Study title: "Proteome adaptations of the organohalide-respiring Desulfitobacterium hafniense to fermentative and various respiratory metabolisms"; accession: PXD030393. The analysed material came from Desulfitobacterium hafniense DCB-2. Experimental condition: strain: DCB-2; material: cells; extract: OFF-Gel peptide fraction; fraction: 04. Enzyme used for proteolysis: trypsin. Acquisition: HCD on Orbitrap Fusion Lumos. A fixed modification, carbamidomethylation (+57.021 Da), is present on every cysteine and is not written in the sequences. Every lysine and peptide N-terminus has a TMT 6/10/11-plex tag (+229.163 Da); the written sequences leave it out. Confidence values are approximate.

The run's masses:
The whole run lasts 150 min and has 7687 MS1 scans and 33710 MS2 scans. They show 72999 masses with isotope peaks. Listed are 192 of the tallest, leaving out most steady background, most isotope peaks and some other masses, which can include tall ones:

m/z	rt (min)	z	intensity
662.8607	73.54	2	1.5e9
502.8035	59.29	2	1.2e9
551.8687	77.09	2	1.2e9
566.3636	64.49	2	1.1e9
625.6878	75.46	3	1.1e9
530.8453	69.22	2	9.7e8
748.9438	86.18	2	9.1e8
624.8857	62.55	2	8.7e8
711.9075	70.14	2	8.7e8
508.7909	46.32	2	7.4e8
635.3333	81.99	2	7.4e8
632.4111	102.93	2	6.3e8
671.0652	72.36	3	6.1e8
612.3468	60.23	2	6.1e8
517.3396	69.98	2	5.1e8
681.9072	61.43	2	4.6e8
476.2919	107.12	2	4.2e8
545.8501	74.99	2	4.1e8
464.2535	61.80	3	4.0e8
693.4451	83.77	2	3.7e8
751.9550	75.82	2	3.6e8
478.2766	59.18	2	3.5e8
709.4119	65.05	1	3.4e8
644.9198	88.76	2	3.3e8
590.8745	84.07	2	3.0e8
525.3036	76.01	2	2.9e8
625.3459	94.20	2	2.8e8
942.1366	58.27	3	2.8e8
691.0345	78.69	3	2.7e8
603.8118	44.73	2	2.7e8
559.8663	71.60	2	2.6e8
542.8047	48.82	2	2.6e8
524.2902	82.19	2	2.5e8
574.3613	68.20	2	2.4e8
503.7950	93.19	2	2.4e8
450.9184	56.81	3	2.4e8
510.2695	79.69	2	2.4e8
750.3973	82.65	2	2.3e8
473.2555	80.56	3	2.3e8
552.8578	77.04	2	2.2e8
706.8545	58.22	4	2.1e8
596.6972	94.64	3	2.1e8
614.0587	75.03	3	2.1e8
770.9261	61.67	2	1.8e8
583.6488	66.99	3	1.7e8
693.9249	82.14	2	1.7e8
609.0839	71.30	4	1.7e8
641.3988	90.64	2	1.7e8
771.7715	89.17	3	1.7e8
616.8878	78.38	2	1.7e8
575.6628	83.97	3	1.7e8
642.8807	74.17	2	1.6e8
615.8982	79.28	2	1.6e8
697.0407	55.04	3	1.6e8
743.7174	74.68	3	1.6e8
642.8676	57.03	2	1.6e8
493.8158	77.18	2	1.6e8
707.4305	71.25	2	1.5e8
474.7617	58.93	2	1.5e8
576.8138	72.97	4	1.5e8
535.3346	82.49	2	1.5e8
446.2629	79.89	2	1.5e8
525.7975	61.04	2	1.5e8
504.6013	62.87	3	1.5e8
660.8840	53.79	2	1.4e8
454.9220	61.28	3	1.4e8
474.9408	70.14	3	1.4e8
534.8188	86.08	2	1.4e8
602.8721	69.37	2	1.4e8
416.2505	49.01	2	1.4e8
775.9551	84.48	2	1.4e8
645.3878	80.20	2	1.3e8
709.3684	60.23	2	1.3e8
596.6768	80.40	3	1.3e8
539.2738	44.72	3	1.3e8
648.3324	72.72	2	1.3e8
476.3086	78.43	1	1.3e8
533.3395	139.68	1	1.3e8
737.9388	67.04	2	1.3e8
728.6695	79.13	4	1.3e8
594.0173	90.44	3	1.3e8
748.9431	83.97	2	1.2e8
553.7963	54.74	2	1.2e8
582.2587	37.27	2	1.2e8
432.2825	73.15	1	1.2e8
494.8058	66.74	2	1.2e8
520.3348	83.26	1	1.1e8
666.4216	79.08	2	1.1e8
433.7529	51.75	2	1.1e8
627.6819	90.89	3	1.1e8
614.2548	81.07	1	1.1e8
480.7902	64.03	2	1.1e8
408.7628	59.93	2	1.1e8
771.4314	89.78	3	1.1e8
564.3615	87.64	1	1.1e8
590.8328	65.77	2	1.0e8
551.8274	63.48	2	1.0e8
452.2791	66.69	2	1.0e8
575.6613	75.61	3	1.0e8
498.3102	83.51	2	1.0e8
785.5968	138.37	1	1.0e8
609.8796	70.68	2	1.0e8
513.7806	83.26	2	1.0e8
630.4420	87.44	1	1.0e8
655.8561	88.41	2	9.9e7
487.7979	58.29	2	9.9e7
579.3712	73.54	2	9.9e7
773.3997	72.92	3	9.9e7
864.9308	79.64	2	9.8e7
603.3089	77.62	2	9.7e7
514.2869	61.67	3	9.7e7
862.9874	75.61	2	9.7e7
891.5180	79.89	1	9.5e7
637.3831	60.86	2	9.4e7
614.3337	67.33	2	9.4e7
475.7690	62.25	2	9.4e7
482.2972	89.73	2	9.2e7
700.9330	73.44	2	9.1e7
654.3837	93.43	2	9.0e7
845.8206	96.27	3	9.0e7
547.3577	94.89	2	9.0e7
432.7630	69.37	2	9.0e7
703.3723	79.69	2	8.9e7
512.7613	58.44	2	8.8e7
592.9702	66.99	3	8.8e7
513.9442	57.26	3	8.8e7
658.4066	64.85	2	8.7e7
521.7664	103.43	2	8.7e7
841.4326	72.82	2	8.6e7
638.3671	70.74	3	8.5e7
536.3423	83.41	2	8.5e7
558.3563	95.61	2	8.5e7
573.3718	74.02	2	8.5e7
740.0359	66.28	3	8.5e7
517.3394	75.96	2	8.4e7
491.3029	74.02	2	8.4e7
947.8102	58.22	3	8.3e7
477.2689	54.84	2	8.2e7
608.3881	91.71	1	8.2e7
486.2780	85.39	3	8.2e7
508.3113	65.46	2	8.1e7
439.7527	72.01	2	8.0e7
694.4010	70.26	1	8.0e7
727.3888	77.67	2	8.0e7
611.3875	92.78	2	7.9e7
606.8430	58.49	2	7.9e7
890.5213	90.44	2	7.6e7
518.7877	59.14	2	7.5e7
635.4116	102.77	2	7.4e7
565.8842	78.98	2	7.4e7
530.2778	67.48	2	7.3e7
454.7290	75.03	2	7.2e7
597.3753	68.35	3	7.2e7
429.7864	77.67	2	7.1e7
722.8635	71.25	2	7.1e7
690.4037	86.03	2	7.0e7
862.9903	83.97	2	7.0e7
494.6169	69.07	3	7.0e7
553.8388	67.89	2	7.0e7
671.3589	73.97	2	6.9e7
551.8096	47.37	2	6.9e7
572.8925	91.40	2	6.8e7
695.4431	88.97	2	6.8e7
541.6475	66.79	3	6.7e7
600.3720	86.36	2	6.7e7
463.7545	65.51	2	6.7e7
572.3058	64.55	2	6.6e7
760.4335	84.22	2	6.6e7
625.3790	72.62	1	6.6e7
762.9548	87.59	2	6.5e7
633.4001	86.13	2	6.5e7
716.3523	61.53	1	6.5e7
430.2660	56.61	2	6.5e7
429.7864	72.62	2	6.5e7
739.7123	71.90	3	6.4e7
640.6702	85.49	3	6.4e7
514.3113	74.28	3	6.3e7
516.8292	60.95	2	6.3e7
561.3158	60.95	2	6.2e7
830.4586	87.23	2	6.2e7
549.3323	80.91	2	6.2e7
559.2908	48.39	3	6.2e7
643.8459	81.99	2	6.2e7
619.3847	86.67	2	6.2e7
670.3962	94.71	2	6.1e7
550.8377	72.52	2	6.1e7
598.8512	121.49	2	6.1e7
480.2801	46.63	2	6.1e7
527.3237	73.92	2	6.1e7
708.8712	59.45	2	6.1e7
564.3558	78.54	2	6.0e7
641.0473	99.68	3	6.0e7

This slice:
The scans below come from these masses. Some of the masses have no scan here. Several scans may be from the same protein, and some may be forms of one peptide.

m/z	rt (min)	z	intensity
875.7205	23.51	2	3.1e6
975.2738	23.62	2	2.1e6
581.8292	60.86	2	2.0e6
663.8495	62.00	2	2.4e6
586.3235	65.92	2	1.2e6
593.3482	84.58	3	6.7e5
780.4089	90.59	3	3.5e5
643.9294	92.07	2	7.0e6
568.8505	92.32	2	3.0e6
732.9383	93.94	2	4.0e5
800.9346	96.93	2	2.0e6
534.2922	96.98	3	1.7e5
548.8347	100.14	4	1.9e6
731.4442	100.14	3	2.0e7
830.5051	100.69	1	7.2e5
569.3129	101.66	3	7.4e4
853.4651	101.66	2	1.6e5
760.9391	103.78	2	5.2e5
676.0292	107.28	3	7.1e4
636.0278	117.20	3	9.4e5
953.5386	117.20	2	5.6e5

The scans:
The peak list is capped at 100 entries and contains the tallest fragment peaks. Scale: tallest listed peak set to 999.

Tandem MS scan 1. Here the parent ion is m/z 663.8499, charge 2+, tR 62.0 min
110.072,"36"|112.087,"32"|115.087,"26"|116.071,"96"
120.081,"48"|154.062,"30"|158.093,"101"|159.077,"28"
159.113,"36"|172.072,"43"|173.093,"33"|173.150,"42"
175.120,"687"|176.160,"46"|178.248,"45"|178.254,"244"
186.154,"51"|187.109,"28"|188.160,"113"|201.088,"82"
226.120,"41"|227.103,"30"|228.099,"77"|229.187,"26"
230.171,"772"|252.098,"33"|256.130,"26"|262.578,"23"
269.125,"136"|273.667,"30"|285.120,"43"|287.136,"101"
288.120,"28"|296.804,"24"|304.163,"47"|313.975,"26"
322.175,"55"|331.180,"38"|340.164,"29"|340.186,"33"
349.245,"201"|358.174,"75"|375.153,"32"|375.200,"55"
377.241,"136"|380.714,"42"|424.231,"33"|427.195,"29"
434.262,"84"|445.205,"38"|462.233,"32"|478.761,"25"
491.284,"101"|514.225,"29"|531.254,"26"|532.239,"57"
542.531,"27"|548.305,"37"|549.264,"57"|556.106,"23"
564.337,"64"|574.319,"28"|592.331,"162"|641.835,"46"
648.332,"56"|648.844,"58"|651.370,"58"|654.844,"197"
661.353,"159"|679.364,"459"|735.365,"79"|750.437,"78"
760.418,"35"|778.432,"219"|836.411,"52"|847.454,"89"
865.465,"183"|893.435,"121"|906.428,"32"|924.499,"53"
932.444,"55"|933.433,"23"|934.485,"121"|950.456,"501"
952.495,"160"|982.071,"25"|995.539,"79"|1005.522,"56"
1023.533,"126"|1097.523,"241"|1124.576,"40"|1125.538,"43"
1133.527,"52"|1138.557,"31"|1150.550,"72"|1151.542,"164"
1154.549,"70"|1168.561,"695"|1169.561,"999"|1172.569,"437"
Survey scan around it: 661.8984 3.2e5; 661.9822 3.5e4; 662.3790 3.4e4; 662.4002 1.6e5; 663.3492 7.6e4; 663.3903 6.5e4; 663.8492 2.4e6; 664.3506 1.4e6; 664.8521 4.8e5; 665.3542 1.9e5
First choice: FGGTSVSSAER (almost certain)
Annotated peaks:
* 175.120 = y1
* 304.163 = y2
* 375.200 = y3
* 462.233 = y4
* 549.264 = y5
* 648.332 = y6
* 735.365 = y7
* 836.411 = y8
* 893.435 = y9
* 950.456 = y10
* 377.241 = b1
* 434.262 = b2
* 491.284 = b3
* 592.331 = b4
* 679.364 = b5
* 778.432 = b6
* 865.465 = b7
* 952.495 = b8
* 1023.533 = b9
* 158.093 = y1-NH3
* 287.136 = y2-NH3
* 358.174 = y3-NH3
* 445.205 = y4-NH3
* 531.254 = y5-H2O
* 532.239 = y5-NH3
* 932.444 = y10-H2O
* 933.433 = y10-NH3
* 574.319 = b4-H2O
* 661.353 = b5-H2O
* 760.418 = b6-H2O
* 847.454 = b7-H2O
* 934.485 = b8-H2O
* 1005.522 = b9-H2O
* 349.245 = a1
* 564.337 = a4
* 651.370 = a5
* 750.437 = a6
* 924.499 = a8
* 995.539 = a9
* 654.844 = p-H2O²⁺
* 159.077 = int GT
* 159.113 = int SV-CO
* 173.093 = int AE-CO
* 187.109 = int SV
* 201.088 = int AE
* 288.120 = int SAE
* 375.153 = int SSAE
* 112.087 = Imm-R-NH3
* 120.081 = Imm-F
* 230.171 = intact tag

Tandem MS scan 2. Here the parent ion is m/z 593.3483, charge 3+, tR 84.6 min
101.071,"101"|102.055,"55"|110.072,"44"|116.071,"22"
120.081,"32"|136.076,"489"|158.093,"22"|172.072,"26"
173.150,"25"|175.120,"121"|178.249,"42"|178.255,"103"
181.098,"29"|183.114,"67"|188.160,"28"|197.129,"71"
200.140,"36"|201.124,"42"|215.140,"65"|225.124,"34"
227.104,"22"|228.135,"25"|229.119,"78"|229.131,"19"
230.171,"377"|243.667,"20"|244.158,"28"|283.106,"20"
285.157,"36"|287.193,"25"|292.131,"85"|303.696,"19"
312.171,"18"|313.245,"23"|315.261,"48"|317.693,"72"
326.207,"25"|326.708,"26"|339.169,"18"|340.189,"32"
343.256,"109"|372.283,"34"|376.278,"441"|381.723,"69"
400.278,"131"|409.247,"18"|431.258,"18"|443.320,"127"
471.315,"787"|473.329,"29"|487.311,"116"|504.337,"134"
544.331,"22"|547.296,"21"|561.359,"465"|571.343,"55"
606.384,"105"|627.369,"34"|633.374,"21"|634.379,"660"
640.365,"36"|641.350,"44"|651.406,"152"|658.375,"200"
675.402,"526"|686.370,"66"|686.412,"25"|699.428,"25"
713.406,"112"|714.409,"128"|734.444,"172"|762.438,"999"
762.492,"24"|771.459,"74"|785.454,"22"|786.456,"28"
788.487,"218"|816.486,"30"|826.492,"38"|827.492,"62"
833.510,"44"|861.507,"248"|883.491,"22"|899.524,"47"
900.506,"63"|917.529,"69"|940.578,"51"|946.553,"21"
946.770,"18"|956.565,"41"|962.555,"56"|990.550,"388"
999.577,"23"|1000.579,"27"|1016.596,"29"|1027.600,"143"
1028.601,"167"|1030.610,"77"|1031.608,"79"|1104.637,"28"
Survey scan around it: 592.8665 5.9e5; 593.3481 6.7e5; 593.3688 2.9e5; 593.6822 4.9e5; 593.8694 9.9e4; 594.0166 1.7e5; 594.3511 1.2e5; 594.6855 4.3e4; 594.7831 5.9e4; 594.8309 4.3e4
First choice: IGAYQVEINGQK (almost certain)
Annotated peaks:
* 376.278 = y1
* 504.337 = y2
* 561.359 = y3
* 675.402 = y4
* 788.487 = y5
* 917.529 = y6
* 1016.596 = y7
* 343.256 = b1
* 400.278 = b2
* 471.315 = b3
* 634.379 = b4
* 762.438 = b5
* 861.507 = b6
* 990.550 = b7
* 487.311 = y2-NH3
* 244.158 = y2-NH3²⁺
* 544.331 = y3-NH3
* 658.375 = y4-NH3
* 771.459 = y5-NH3
* 899.524 = y6-H2O
* 900.506 = y6-NH3
* 999.577 = y7-NH3
* 315.261 = a1
* 372.283 = a2
* 443.320 = a3
* 606.384 = a4
* 734.444 = a5
* 833.510 = a6
* 962.555 = a7
* 172.072 = int NG
* 200.140 = int QV-CO
* 201.124 = int VE-CO
* 228.135 = int QV
* 229.119 = int VE
* 285.157 = int ING
* 292.131 = int YQ
* 101.071 = Imm-Q
* 102.055 = Imm-E
* 136.076 = Imm-Y
* 230.171 = intact tag
* 1000.579 = y7-NH3 M+1

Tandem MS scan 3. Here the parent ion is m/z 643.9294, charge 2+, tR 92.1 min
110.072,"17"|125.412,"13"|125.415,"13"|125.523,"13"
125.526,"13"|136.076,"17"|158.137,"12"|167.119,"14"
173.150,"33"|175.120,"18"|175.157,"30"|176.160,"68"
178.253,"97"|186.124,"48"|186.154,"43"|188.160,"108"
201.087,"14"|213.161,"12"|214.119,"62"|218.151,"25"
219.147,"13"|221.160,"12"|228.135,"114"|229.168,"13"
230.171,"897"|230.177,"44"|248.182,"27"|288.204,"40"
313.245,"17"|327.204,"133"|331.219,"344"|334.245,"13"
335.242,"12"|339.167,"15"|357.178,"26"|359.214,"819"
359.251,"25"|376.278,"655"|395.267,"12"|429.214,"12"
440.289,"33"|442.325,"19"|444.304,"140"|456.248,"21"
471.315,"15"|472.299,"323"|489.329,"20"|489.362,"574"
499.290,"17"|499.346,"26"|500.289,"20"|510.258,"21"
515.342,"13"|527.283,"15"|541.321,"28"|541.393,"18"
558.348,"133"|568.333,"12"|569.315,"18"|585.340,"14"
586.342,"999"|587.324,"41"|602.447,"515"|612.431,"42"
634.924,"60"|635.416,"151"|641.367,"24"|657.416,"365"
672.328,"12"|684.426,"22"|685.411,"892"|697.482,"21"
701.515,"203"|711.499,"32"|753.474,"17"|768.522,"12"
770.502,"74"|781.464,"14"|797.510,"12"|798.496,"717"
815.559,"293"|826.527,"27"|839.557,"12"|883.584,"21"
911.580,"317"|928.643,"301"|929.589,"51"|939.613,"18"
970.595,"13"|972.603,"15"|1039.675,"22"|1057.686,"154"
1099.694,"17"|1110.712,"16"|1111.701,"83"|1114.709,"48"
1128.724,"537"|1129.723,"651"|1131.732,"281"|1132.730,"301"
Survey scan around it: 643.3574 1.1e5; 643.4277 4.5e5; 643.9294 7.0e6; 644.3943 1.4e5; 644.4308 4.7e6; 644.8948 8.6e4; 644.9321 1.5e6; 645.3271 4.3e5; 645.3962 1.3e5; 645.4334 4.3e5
First choice: ELNVIIK (almost certain)
Annotated peaks:
* 376.278 = y1
* 489.362 = y2
* 602.447 = y3
* 701.515 = y4
* 815.559 = y5
* 928.643 = y6
* 359.214 = b1
* 472.299 = b2
* 586.342 = b3
* 685.411 = b4
* 798.496 = b5
* 911.580 = b6
* 359.251 = y1-NH3
* 568.333 = b3-H2O
* 569.315 = b3-NH3
* 781.464 = b5-NH3
* 331.219 = a1
* 444.304 = a2
* 558.348 = a3
* 657.416 = a4
* 770.502 = a5
* 883.584 = a6
* 634.924 = p-H2O²⁺
* 635.416 = p-NH3²⁺
* 186.124 = int NV-CO
* 213.161 = int VI
* 214.119 = int NV
* 228.135 = int LN
* 327.204 = int LNV
* 440.289 = int LNVI
* 230.171 = intact tag

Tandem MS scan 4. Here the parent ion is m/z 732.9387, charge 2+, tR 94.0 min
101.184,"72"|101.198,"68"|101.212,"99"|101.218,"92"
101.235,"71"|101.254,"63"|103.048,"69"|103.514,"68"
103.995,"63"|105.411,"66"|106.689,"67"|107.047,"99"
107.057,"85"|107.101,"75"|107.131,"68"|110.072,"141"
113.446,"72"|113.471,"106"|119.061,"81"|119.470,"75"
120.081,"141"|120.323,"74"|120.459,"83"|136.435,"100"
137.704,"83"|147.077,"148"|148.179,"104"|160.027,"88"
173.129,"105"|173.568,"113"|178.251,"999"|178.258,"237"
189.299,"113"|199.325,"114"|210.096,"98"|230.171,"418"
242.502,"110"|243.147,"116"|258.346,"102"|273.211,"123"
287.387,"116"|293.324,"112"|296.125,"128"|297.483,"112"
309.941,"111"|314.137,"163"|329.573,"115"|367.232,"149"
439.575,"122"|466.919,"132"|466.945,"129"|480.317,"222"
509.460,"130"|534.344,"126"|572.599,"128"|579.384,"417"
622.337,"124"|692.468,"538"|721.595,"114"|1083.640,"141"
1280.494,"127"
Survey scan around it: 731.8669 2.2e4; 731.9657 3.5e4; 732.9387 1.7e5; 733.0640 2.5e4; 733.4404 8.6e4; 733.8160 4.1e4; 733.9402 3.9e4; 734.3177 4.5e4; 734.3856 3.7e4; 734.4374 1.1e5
First choice: HIVIPESLTVQ (almost certain)
Annotated peaks:
* 147.077 = y1
* 367.232 = b1
* 480.317 = b2
* 579.384 = b3
* 692.468 = b4
* 110.072 = Imm-H
* 230.171 = intact tag

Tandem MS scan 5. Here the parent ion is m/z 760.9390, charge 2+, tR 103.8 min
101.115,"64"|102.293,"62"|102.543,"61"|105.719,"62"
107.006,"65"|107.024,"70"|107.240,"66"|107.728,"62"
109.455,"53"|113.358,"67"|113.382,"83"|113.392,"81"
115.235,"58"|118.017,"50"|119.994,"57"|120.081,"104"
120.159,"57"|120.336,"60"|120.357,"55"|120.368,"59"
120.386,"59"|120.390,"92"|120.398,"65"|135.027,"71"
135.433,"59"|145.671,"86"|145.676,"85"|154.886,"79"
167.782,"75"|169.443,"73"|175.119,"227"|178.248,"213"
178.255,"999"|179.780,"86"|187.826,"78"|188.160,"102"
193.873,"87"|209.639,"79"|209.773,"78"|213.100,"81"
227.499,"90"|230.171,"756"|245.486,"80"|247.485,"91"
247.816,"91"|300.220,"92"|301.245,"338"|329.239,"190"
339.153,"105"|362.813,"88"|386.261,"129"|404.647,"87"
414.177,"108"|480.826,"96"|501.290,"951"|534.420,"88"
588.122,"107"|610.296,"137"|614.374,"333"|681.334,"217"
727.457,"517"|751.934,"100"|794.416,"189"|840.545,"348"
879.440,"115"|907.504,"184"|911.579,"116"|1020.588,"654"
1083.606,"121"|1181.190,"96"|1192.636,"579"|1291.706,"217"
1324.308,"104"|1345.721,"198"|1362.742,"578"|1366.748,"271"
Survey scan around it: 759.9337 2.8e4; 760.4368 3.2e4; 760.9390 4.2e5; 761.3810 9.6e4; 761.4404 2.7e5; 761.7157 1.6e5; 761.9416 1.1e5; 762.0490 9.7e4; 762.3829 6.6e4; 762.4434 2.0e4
First choice: VGDIILAGSSFGR (almost certain)
Annotated peaks:
* 175.119 = y1
* 610.296 = y6
* 681.334 = y7
* 794.416 = y8
* 907.504 = y9
* 1020.588 = y10
* 1192.636 = y12
* 329.239 = b1
* 386.261 = b2
* 501.290 = b3
* 614.374 = b4
* 727.457 = b5
* 840.545 = b6
* 911.579 = b7
* 301.245 = a1
* 751.934 = p-H2O²⁺
* 120.081 = Imm-F
* 230.171 = intact tag

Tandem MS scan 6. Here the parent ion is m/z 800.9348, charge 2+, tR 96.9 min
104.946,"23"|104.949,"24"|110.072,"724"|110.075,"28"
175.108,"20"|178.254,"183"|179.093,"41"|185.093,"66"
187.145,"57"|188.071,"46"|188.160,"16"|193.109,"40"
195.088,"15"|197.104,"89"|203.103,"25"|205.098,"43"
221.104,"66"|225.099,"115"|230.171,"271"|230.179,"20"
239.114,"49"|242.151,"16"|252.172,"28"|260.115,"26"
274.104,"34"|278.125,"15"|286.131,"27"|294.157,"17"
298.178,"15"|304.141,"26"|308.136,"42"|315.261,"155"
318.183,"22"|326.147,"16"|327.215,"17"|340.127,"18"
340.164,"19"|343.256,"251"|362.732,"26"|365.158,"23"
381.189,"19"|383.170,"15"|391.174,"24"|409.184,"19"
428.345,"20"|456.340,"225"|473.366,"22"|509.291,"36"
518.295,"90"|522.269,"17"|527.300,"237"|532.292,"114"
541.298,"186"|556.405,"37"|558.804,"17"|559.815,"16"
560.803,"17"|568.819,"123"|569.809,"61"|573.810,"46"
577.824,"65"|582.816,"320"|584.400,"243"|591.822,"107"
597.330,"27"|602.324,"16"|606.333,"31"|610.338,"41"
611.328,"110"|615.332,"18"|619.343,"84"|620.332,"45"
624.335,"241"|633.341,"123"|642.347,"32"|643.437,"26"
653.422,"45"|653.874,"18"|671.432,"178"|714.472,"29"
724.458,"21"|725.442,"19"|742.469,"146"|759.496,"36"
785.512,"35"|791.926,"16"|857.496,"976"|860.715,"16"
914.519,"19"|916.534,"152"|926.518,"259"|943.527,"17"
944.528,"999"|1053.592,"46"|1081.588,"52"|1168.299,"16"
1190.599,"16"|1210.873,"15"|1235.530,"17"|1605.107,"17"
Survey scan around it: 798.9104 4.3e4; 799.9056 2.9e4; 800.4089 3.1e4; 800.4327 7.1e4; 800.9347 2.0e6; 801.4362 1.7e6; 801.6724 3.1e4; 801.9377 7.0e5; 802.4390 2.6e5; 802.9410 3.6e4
First choice: ILQSADSHTTIW (almost certain)
Annotated peaks:
* 205.098 = y1
* 318.183 = y2
* 343.256 = b1
* 456.340 = b2
* 584.400 = b3
* 671.432 = b4
* 742.469 = b5
* 857.496 = b6
* 944.528 = b7
* 1081.588 = b8
* 541.298 = b8²⁺
* 591.822 = b9²⁺
* 642.347 = b10²⁺
* 653.422 = b4-H2O
* 724.458 = b5-H2O
* 725.442 = b5-NH3
* 926.518 = b7-H2O
* 532.292 = b8-H2O²⁺
* 582.816 = b9-H2O²⁺
* 633.341 = b10-H2O²⁺
* 315.261 = a1
* 428.345 = a2
* 556.405 = a3
* 643.437 = a4
* 714.472 = a5
* 916.534 = a7
* 1053.592 = a8
* 791.926 = p-H2O²⁺
* 175.108 = int TT-CO
* 185.093 = int TT-H2O
* 197.104 = int SH-CO
* 203.103 = int TT
* 221.104 = int HT-H2O
* 225.099 = int SH
* 239.114 = int HT
* 242.151 = int LQ
* 274.104 = int SAD
* 308.136 = int SHT-H2O
* 326.147 = int SHT
* 340.127 = int DSH
* 340.164 = int HTT
* 110.072 = Imm-H
* 230.171 = intact tag

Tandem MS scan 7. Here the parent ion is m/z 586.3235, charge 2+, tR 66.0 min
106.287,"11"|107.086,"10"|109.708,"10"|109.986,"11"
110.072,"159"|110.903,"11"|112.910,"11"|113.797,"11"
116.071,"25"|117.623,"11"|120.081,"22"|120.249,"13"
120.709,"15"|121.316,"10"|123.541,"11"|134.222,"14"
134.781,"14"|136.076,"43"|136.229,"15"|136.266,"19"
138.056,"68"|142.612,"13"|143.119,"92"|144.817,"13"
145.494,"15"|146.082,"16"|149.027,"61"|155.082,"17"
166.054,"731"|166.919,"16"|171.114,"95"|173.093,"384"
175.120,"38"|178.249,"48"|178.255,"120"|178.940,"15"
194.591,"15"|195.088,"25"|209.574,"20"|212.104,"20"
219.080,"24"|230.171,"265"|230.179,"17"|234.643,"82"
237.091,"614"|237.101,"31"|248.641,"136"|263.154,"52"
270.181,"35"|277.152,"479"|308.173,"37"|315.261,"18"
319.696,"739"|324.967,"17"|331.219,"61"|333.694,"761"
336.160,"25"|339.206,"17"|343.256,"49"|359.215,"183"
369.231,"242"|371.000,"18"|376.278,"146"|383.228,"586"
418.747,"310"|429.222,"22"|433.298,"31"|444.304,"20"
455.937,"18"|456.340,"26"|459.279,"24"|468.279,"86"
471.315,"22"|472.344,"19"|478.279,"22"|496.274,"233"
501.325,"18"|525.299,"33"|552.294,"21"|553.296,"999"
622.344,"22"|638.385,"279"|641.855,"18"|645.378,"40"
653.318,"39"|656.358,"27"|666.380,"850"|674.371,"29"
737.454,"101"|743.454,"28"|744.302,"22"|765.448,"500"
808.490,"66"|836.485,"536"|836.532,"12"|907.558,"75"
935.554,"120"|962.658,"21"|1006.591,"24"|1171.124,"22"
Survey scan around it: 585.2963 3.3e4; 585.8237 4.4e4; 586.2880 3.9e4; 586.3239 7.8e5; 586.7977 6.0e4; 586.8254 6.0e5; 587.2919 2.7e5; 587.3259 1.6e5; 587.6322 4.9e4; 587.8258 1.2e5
First choice: EHGIVAVAM[Oxidation] (almost certain)
Annotated peaks:
* 166.054 = y1
* 237.091 = y2
* 336.160 = y3
* 359.215 = b1
* 496.274 = b2
* 553.296 = b3
* 666.380 = b4
* 333.694 = b4²⁺
* 765.448 = b5
* 383.228 = b5²⁺
* 836.485 = b6
* 418.747 = b6²⁺
* 935.554 = b7
* 468.279 = b7²⁺
* 1006.591 = b8
* 173.093 = y2-CH4SO
* 219.080 = y2-H2O
* 459.279 = b7-H2O²⁺
* 331.219 = a1
* 525.299 = a3
* 638.385 = a4
* 737.454 = a5
* 808.490 = a6
* 907.558 = a7
* 143.119 = int GI-CO
* 171.114 = int GI
* 195.088 = int HG
* 270.181 = int GIV
* 308.173 = int HGI
* 110.072 = Imm-H
* 230.171 = intact tag

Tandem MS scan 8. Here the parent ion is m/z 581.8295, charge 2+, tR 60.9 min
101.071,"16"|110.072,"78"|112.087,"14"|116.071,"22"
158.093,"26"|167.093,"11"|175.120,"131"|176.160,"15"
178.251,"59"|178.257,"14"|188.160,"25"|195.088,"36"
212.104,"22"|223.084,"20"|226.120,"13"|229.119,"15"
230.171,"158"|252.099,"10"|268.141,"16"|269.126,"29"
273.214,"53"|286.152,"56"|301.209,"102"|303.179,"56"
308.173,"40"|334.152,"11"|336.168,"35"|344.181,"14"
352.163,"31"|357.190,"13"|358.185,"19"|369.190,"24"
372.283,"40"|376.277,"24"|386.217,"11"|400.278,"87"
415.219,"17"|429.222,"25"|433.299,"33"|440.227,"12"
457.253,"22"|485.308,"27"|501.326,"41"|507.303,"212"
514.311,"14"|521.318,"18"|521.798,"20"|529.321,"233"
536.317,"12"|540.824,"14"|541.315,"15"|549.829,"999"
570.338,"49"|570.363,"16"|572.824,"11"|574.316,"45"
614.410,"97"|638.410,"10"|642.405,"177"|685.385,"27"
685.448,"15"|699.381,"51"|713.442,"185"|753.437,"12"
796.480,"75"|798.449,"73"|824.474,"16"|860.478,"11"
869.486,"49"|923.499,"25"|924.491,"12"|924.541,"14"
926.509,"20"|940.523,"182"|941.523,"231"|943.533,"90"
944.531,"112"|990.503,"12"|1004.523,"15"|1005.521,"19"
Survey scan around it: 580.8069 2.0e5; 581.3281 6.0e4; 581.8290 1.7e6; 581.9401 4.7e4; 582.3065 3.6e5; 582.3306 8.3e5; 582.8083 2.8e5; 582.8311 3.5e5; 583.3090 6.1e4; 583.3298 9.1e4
First choice: AVEIAM[Oxidation]QR (almost certain)
Annotated peaks:
* 175.120 = y1
* 303.179 = y2
* 301.209 = b1
* 400.278 = b2
* 529.321 = b3
* 642.405 = b4
* 713.442 = b5
* 860.478 = b6
* 158.093 = y1-NH3
* 286.152 = y2-NH3
* 386.217 = y3-CH4SO
* 457.253 = y4-CH4SO
* 570.338 = y5-CH4SO
* 699.381 = y6-CH4SO
* 798.449 = y7-CH4SO
* 796.480 = b6-CH4SO
* 924.541 = b7-CH4SO
* 273.214 = a1
* 372.283 = a2
* 501.326 = a3
* 614.410 = a4
* 685.448 = a5
* 549.829 = p-CH4SO²⁺
* 572.824 = p-H2O²⁺
* 101.071 = Imm-Q
* 112.087 = Imm-R-NH3
* 230.171 = intact tag

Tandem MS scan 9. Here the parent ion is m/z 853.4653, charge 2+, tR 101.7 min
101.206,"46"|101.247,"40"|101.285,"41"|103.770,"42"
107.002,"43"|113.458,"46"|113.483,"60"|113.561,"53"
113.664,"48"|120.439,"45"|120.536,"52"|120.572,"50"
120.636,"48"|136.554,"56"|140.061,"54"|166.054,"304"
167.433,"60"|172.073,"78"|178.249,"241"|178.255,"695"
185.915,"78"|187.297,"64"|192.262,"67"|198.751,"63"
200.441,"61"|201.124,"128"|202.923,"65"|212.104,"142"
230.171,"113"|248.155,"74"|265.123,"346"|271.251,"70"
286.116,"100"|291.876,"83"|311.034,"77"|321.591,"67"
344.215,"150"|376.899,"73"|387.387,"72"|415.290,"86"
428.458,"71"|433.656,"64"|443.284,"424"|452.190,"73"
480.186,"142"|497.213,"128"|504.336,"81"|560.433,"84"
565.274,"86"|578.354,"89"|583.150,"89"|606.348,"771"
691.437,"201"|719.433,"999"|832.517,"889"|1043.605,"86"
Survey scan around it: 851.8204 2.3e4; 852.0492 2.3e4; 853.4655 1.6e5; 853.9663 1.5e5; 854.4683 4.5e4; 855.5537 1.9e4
First choice: NVYILPNNGNIVM[Oxidation] (almost certain)
Annotated peaks:
* 166.054 = y1
* 265.123 = y2
* 344.215 = b1
* 443.284 = b2
* 606.348 = b3
* 719.433 = b4
* 832.517 = b5
* 1043.605 = b7
* 201.124 = y2-CH4SO
* 415.290 = a2
* 578.354 = a3
* 691.437 = a4
* 172.073 = int NG
* 212.104 = int PN
* 286.116 = int NNG
* 497.213 = int PNNGN
* 230.171 = intact tag

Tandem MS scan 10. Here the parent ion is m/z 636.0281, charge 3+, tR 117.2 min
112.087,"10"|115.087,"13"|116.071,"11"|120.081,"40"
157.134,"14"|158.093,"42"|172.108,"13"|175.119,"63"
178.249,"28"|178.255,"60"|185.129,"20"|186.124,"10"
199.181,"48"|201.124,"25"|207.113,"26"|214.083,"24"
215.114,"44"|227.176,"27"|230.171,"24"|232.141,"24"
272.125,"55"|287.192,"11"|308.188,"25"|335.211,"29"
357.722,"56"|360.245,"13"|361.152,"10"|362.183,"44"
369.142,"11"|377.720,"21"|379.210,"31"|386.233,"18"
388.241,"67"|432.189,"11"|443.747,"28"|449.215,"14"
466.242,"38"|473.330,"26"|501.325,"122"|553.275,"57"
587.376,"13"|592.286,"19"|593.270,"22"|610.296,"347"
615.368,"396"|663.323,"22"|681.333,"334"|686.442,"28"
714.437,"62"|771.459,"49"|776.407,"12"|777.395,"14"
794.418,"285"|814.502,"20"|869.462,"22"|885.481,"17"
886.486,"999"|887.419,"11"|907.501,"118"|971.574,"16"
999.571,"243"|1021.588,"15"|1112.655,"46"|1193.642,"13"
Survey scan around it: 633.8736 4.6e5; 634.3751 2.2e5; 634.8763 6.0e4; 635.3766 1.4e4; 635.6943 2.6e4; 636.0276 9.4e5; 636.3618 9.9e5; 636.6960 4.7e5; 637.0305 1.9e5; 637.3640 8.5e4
Relative to scan 5, the neutral mass is about 385.20 Da heavier. Shared peaks include that scan's y1, y6, y7, y8 and y9. Shifted by that mass: scan 5's b1 to 714.437 (b5 here), b2 to 771.459 (b6 here), b3 to 886.486 (b7 here), b4 to 999.571 (b8 here), b5 to 1112.655 (b9 here).
First choice: GTLNVGDIILAGSSFGR (almost certain)
Annotated peaks:
* 175.119 = y1
* 232.141 = y2
* 379.210 = y3
* 466.242 = y4
* 553.275 = y5
* 610.296 = y6
* 681.333 = y7
* 794.418 = y8
* 907.501 = y9
* 287.192 = b1
* 388.241 = b2
* 501.325 = b3
* 615.368 = b4
* 714.437 = b5
* 771.459 = b6
* 886.486 = b7
* 999.571 = b8
* 1112.655 = b9
* 158.093 = y1-NH3
* 215.114 = y2-NH3
* 362.183 = y3-NH3
* 449.215 = y4-NH3
* 592.286 = y6-H2O
* 593.270 = y6-NH3
* 663.323 = y7-H2O
* 776.407 = y8-H2O
* 777.395 = y8-NH3
* 869.462 = b7-NH3
* 360.245 = a2
* 473.330 = a3
* 587.376 = a4
* 686.442 = a5
* 971.574 = a8
* 157.134 = int LA-CO
* 185.129 = int LA
* 199.181 = int II-CO
* 227.176 = int II
* 272.125 = int VGD
* 112.087 = Imm-R-NH3
* 120.081 = Imm-F
* 230.171 = intact tag

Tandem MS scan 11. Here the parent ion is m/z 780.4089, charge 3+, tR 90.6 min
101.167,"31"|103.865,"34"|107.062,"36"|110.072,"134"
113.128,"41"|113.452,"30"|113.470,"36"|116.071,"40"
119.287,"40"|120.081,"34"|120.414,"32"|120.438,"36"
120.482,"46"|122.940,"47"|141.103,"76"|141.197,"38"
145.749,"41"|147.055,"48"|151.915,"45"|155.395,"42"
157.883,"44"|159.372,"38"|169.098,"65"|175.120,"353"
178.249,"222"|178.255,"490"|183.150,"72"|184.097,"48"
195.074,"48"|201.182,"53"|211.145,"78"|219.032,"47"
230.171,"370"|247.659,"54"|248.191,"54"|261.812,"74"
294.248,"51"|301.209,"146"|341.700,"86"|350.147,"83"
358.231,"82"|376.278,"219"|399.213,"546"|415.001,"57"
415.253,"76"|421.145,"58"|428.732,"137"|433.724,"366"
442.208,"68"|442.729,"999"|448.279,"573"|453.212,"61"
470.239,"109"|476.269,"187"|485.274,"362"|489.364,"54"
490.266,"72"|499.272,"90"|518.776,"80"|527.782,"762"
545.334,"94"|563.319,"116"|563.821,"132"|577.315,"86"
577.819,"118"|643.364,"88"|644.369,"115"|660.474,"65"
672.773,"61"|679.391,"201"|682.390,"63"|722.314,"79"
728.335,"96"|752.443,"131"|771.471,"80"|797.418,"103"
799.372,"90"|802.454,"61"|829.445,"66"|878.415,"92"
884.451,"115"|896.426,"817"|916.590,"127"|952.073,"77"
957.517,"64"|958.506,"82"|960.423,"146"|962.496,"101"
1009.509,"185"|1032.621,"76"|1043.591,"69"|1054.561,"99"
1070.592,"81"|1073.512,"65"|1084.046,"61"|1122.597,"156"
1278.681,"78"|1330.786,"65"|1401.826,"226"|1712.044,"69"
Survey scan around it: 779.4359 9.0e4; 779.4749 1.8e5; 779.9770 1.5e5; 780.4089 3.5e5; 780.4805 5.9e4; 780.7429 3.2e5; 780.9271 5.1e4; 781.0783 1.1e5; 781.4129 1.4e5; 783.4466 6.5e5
First choice: AFPHN[Deamidated]SIGVILPAGSNPM[Oxidation]DR (highly likely)
Annotated peaks:
* 175.120 = y1
* 960.423 = y9
* 1073.512 = y10
* 301.209 = b1
* 448.279 = b2
* 545.334 = b3
* 682.390 = b4
* 341.700 = b4²⁺
* 797.418 = b5
* 399.213 = b5²⁺
* 884.451 = b6
* 442.729 = b6²⁺
* 499.272 = b7²⁺
* 1054.561 = b8
* 527.782 = b8²⁺
* 577.315 = b9²⁺
* 470.239 = y4-CH4SO
* 728.335 = y7-CH4SO
* 799.372 = y8-CH4SO
* 896.426 = y9-CH4SO
* 1009.509 = y10-CH4SO
* 1122.597 = y11-CH4SO
* 1278.681 = y13-CH4SO
* 433.724 = b6-H2O²⁺
* 490.266 = b7-H2O²⁺
* 518.776 = b8-H2O²⁺
* 350.147 = int PHN[Deamidated]
* 453.212 = int HN[Deamidated]SI
* 110.072 = Imm-H
* 120.081 = Imm-F
* 230.171 = intact tag
* 577.819 = b9²⁺ M+1

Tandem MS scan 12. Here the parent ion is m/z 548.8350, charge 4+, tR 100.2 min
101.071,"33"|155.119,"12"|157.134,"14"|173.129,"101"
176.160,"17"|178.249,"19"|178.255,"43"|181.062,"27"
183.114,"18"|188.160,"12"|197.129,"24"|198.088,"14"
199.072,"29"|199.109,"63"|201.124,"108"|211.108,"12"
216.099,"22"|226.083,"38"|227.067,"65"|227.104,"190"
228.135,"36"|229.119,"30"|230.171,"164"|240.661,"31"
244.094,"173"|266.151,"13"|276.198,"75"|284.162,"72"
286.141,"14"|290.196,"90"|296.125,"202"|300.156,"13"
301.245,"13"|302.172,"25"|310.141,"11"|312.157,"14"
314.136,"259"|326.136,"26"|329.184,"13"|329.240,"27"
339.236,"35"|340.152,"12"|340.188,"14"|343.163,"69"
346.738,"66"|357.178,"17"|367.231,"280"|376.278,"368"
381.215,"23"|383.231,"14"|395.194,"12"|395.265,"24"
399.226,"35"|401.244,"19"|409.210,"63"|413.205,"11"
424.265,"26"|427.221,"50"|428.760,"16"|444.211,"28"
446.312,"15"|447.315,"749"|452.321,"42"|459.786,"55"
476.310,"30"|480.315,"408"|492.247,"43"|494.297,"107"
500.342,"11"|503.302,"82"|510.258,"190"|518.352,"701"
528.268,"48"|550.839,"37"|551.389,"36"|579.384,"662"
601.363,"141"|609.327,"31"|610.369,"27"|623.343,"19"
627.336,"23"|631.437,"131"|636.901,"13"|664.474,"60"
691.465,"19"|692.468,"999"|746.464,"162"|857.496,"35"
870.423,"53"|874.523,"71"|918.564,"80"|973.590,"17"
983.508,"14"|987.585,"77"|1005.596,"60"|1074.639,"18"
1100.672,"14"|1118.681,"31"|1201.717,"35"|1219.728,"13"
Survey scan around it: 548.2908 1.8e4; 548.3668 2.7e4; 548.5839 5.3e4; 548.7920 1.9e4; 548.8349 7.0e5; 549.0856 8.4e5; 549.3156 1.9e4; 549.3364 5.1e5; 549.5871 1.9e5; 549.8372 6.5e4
Relative to scan 4, this peptide measures about 727.45 Da heavier. Recurring here: scan 4's b1, b2, b3 and b4. Moved by the same mass: scan 4's y1 to 874.523 (y6 here).
First choice: HIVIPESLTVQDLAAK (almost certain)
Annotated peaks:
* 376.278 = y1
* 447.315 = y2
* 518.352 = y3
* 631.437 = y4
* 746.464 = y5
* 874.523 = y6
* 973.590 = y7
* 1074.639 = y8
* 367.231 = b1
* 480.315 = b2
* 240.661 = b2²⁺
* 579.384 = b3
* 290.196 = b3²⁺
* 692.468 = b4
* 346.738 = b4²⁺
* 395.265 = b5²⁺
* 918.564 = b6
* 459.786 = b6²⁺
* 1005.596 = b7
* 503.302 = b7²⁺
* 1118.681 = b8
* 1219.728 = b9
* 610.369 = b9²⁺
* 500.342 = y3-H2O
* 857.496 = y6-NH3
* 428.760 = y6-H2O²⁺
* 987.585 = b7-H2O
* 494.297 = b7-H2O²⁺
* 1100.672 = b8-H2O
* 550.839 = b8-H2O²⁺
* 1201.717 = b9-H2O
* 601.363 = b9-H2O²⁺
* 339.236 = a1
* 452.321 = a2
* 551.389 = a3
* 664.474 = a4
* 173.129 = int SL-CO
* 183.114 = int SL-H2O
* 199.109 = int PE-CO
* 201.124 = int SL
* 216.099 = int QD-CO
* 227.104 = int PE
* 228.135 = int VQ
* 229.119 = int DL
* 244.094 = int QD
* 284.162 = int SLT-H2O
* 296.125 = int PES-H2O
* 300.156 = int DLA
* 302.172 = int SLT
* 314.136 = int PES
* 329.184 = int TVQ
* 340.188 = int IPE
* 343.163 = int VQD
* 357.178 = int QDL
* 401.244 = int SLTV
* 427.221 = int IPES
* 444.211 = int TVQD
* 528.268 = int PESLT
* 627.336 = int PESLTV
* 101.071 = Imm-Q
* 230.171 = intact tag

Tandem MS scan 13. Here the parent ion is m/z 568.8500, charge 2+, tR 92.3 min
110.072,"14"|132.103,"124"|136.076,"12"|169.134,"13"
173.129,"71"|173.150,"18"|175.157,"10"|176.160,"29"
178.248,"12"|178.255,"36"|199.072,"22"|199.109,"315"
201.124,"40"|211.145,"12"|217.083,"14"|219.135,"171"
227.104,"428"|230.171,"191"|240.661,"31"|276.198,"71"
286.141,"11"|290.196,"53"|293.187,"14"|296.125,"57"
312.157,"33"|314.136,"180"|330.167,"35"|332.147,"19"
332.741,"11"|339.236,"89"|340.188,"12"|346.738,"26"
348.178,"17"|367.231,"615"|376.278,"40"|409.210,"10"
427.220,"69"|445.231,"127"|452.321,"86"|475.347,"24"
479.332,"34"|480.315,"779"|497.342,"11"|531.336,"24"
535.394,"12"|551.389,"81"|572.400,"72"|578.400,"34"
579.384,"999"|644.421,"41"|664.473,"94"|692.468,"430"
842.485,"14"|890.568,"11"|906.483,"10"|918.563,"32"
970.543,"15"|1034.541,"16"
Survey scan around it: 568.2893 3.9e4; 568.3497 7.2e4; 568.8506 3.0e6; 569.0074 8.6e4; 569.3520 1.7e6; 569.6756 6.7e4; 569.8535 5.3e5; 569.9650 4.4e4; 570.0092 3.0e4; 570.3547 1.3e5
Relative to scan 4, the neutral mass is about 328.18 Da lighter. Shared peaks include scan 4's b1, b2, b3 and b4.
First choice: HIVIPESL (almost certain)
Annotated peaks:
* 132.103 = y1
* 219.135 = y2
* 348.178 = y3
* 445.231 = y4
* 367.231 = b1
* 480.315 = b2
* 579.384 = b3
* 692.468 = b4
* 346.738 = b4²⁺
* 918.563 = b6
* 201.124 = y2-H2O
* 330.167 = y3-H2O
* 427.220 = y4-H2O
* 339.236 = a1
* 452.321 = a2
* 551.389 = a3
* 664.473 = a4
* 890.568 = a6
* 199.072 = int ES-H2O
* 199.109 = int PE-CO
* 211.145 = int IP
* 217.083 = int ES
* 227.104 = int PE
* 296.125 = int PES-H2O
* 314.136 = int PES
* 340.188 = int IPE
* 110.072 = Imm-H
* 230.171 = intact tag

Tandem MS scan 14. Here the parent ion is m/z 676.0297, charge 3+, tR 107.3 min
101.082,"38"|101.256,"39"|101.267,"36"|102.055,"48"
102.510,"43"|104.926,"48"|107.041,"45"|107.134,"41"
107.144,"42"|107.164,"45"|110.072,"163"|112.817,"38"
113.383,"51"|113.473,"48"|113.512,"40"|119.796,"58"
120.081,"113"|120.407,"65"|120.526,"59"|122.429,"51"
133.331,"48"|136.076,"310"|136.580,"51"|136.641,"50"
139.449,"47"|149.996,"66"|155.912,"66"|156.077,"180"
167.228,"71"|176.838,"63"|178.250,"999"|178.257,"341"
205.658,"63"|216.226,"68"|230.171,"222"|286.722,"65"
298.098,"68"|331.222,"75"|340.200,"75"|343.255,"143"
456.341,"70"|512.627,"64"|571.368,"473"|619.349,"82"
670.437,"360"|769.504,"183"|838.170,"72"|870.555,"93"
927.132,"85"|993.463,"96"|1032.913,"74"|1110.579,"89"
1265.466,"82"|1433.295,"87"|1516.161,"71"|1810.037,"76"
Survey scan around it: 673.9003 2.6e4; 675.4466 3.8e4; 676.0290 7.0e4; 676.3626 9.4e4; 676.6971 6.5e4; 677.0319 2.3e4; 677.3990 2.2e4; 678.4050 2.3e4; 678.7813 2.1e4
First choice: ILDVVTYNEICHLAH (almost certain)
Annotated peaks:
* 156.077 = y1
* 340.200 = y3
* 993.463 = y8
* 343.255 = b1
* 456.341 = b2
* 571.368 = b3
* 670.437 = b4
* 769.504 = b5
* 870.555 = b6
* 102.055 = Imm-E
* 110.072 = Imm-H
* 136.076 = Imm-Y
* 230.171 = intact tag

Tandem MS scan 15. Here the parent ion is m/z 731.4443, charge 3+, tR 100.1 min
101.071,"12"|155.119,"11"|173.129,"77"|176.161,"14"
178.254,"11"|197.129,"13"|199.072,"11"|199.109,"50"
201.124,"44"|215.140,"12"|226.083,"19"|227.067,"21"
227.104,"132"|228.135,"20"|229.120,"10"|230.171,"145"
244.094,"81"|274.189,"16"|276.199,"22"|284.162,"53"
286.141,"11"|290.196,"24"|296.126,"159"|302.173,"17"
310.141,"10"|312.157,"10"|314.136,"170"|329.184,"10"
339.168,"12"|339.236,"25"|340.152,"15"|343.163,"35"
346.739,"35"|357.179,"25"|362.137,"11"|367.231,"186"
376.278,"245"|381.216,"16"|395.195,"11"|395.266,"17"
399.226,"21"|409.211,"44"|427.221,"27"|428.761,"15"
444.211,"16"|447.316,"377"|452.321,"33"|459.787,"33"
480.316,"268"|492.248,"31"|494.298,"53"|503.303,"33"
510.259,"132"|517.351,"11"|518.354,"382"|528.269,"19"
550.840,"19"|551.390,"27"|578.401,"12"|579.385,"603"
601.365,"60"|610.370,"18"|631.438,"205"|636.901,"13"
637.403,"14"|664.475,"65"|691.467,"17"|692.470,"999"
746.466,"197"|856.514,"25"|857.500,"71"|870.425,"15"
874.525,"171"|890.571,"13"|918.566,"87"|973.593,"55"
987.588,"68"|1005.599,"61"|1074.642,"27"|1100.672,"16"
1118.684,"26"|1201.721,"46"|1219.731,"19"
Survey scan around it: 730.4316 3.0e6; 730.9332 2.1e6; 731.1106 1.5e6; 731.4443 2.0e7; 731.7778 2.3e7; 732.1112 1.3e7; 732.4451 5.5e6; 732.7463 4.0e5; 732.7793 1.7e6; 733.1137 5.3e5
Same neutral mass as scan 12, in a different charge state and at about the same time. Shared peaks include scan 12's y1, y2, y3, y4, y5, y6, y7 and y8.
First choice: HIVIPESLTVQDLAAK (almost certain)
Annotated peaks:
* 376.278 = y1
* 447.316 = y2
* 518.354 = y3
* 631.438 = y4
* 746.466 = y5
* 874.525 = y6
* 973.593 = y7
* 1074.642 = y8
* 367.231 = b1
* 480.316 = b2
* 579.385 = b3
* 290.196 = b3²⁺
* 692.470 = b4
* 346.739 = b4²⁺
* 395.266 = b5²⁺
* 918.566 = b6
* 459.787 = b6²⁺
* 1005.599 = b7
* 503.303 = b7²⁺
* 1118.684 = b8
* 1219.731 = b9
* 610.370 = b9²⁺
* 856.514 = y6-H2O
* 857.500 = y6-NH3
* 428.761 = y6-H2O²⁺
* 987.588 = b7-H2O
* 494.298 = b7-H2O²⁺
* 1100.672 = b8-H2O
* 550.840 = b8-H2O²⁺
* 1201.721 = b9-H2O
* 601.365 = b9-H2O²⁺
* 339.236 = a1
* 452.321 = a2
* 551.390 = a3
* 664.475 = a4
* 890.571 = a6
* 173.129 = int SL-CO
* 197.129 = int LT-H2O
* 199.109 = int PE-CO
* 201.124 = int SL
* 215.140 = int LT
* 227.104 = int PE
* 228.135 = int VQ
* 229.120 = int DL
* 244.094 = int QD
* 284.162 = int SLT-H2O
* 296.126 = int PES-H2O
* 302.173 = int SLT
* 314.136 = int PES
* 329.184 = int TVQ
* 343.163 = int VQD
* 357.179 = int QDL
* 427.221 = int IPES
* 444.211 = int TVQD
* 528.269 = int PESLT
* 101.071 = Imm-Q
* 230.171 = intact tag

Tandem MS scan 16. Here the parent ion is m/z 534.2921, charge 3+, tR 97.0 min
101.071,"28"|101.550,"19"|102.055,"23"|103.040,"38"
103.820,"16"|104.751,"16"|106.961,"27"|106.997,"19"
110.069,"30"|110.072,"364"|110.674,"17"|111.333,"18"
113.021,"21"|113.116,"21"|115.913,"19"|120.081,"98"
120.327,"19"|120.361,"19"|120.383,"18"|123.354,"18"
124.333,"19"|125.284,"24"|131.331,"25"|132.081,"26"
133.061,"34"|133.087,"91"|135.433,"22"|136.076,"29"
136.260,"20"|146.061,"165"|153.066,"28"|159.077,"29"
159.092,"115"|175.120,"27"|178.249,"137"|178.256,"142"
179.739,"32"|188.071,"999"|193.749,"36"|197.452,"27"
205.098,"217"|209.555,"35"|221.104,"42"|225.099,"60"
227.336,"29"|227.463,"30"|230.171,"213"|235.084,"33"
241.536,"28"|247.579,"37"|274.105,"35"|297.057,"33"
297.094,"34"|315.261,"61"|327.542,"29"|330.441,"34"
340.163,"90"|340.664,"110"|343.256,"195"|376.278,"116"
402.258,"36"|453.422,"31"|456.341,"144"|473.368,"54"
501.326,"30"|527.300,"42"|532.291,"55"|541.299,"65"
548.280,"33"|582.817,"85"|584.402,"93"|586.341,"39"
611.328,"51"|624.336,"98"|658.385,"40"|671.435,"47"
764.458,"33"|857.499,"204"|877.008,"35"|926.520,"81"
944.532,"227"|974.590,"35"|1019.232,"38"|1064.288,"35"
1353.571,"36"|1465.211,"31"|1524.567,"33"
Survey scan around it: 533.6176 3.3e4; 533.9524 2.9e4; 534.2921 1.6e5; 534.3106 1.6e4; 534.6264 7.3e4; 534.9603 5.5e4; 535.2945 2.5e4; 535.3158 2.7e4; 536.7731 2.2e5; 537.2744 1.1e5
The same neutral mass as scan 6, in a different charge state and at about the same time. The peaks in common include that scan's b1, b2, b3, b4, b6, b7, b8²⁺ and y1.
First choice: ILQSADSHTTIW (almost certain)
Annotated peaks:
* 205.098 = y1
* 343.256 = b1
* 456.341 = b2
* 584.402 = b3
* 671.435 = b4
* 857.499 = b6
* 944.532 = b7
* 541.299 = b8²⁺
* 926.520 = b7-H2O
* 532.291 = b8-H2O²⁺
* 582.817 = b9-H2O²⁺
* 315.261 = a1
* 274.105 = int SAD
* 340.163 = int HTT
* 101.071 = Imm-Q
* 110.072 = Imm-H
* 159.092 = Imm-W
* 230.171 = intact tag

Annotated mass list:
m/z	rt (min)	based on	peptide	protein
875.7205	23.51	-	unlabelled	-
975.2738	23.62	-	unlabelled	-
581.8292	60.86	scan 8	AVEIAM[Oxidation]QR	Aspartokinase (B8FQY9)
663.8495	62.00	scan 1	FGGTSVSSAER	Aspartokinase (B8FQY9)
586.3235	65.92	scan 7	EHGIVAVAM[Oxidation]	Dak phosphatase (B8FS65)
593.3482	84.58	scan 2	IGAYQVEINGQK	infB
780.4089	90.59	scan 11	AFPHN[Deamidated]SIGVILPAGSNPM[Oxidation]DR	nadE
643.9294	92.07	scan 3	ELNVIIK	infB
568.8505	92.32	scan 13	HIVIPESL	infB
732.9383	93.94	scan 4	HIVIPESLTVQ	infB
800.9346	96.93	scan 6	ILQSADSHTTIW	Aspartokinase (B8FQY9)
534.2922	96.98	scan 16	ILQSADSHTTIW	Aspartokinase (B8FQY9)
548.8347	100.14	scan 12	HIVIPESLTVQDLAAK	infB
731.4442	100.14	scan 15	HIVIPESLTVQDLAAK	infB
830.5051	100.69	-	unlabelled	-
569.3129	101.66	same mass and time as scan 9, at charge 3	NVYILPNNGNIVM[Oxidation]	Dak phosphatase (B8FS65)
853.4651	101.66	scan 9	NVYILPNNGNIVM[Oxidation]	Dak phosphatase (B8FS65)
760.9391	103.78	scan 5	VGDIILAGSSFGR	infB
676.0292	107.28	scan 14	ILDVVTYNEICHLAH	Aspartokinase (B8FQY9)
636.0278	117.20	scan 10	GTLNVGDIILAGSSFGR	infB
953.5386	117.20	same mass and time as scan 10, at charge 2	GTLNVGDIILAGSSFGR	infB

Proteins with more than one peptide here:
- Scans 1, 6, 8, 14 and 16: 4 peptides of Aspartokinase (Dhaf_3659, B8FQY9). These scans cover residues 8-18, 196-210, 220-227 and 374-385 of its 409 residues.
- Scans 2, 3, 4, 5, 10, 12, 13 and 15: 7 peptides of Translation initiation factor IF-2 (infB, Q24UI6). These scans cover residues 392-407, 510-521, 671-687 and 770-776 of its 971 residues.
- Scans 7 and 9: 2 peptides of Dak phosphatase (Dhaf_3837, B8FS65). These scans cover residues 343-351 and 392-404 of its 560 residues.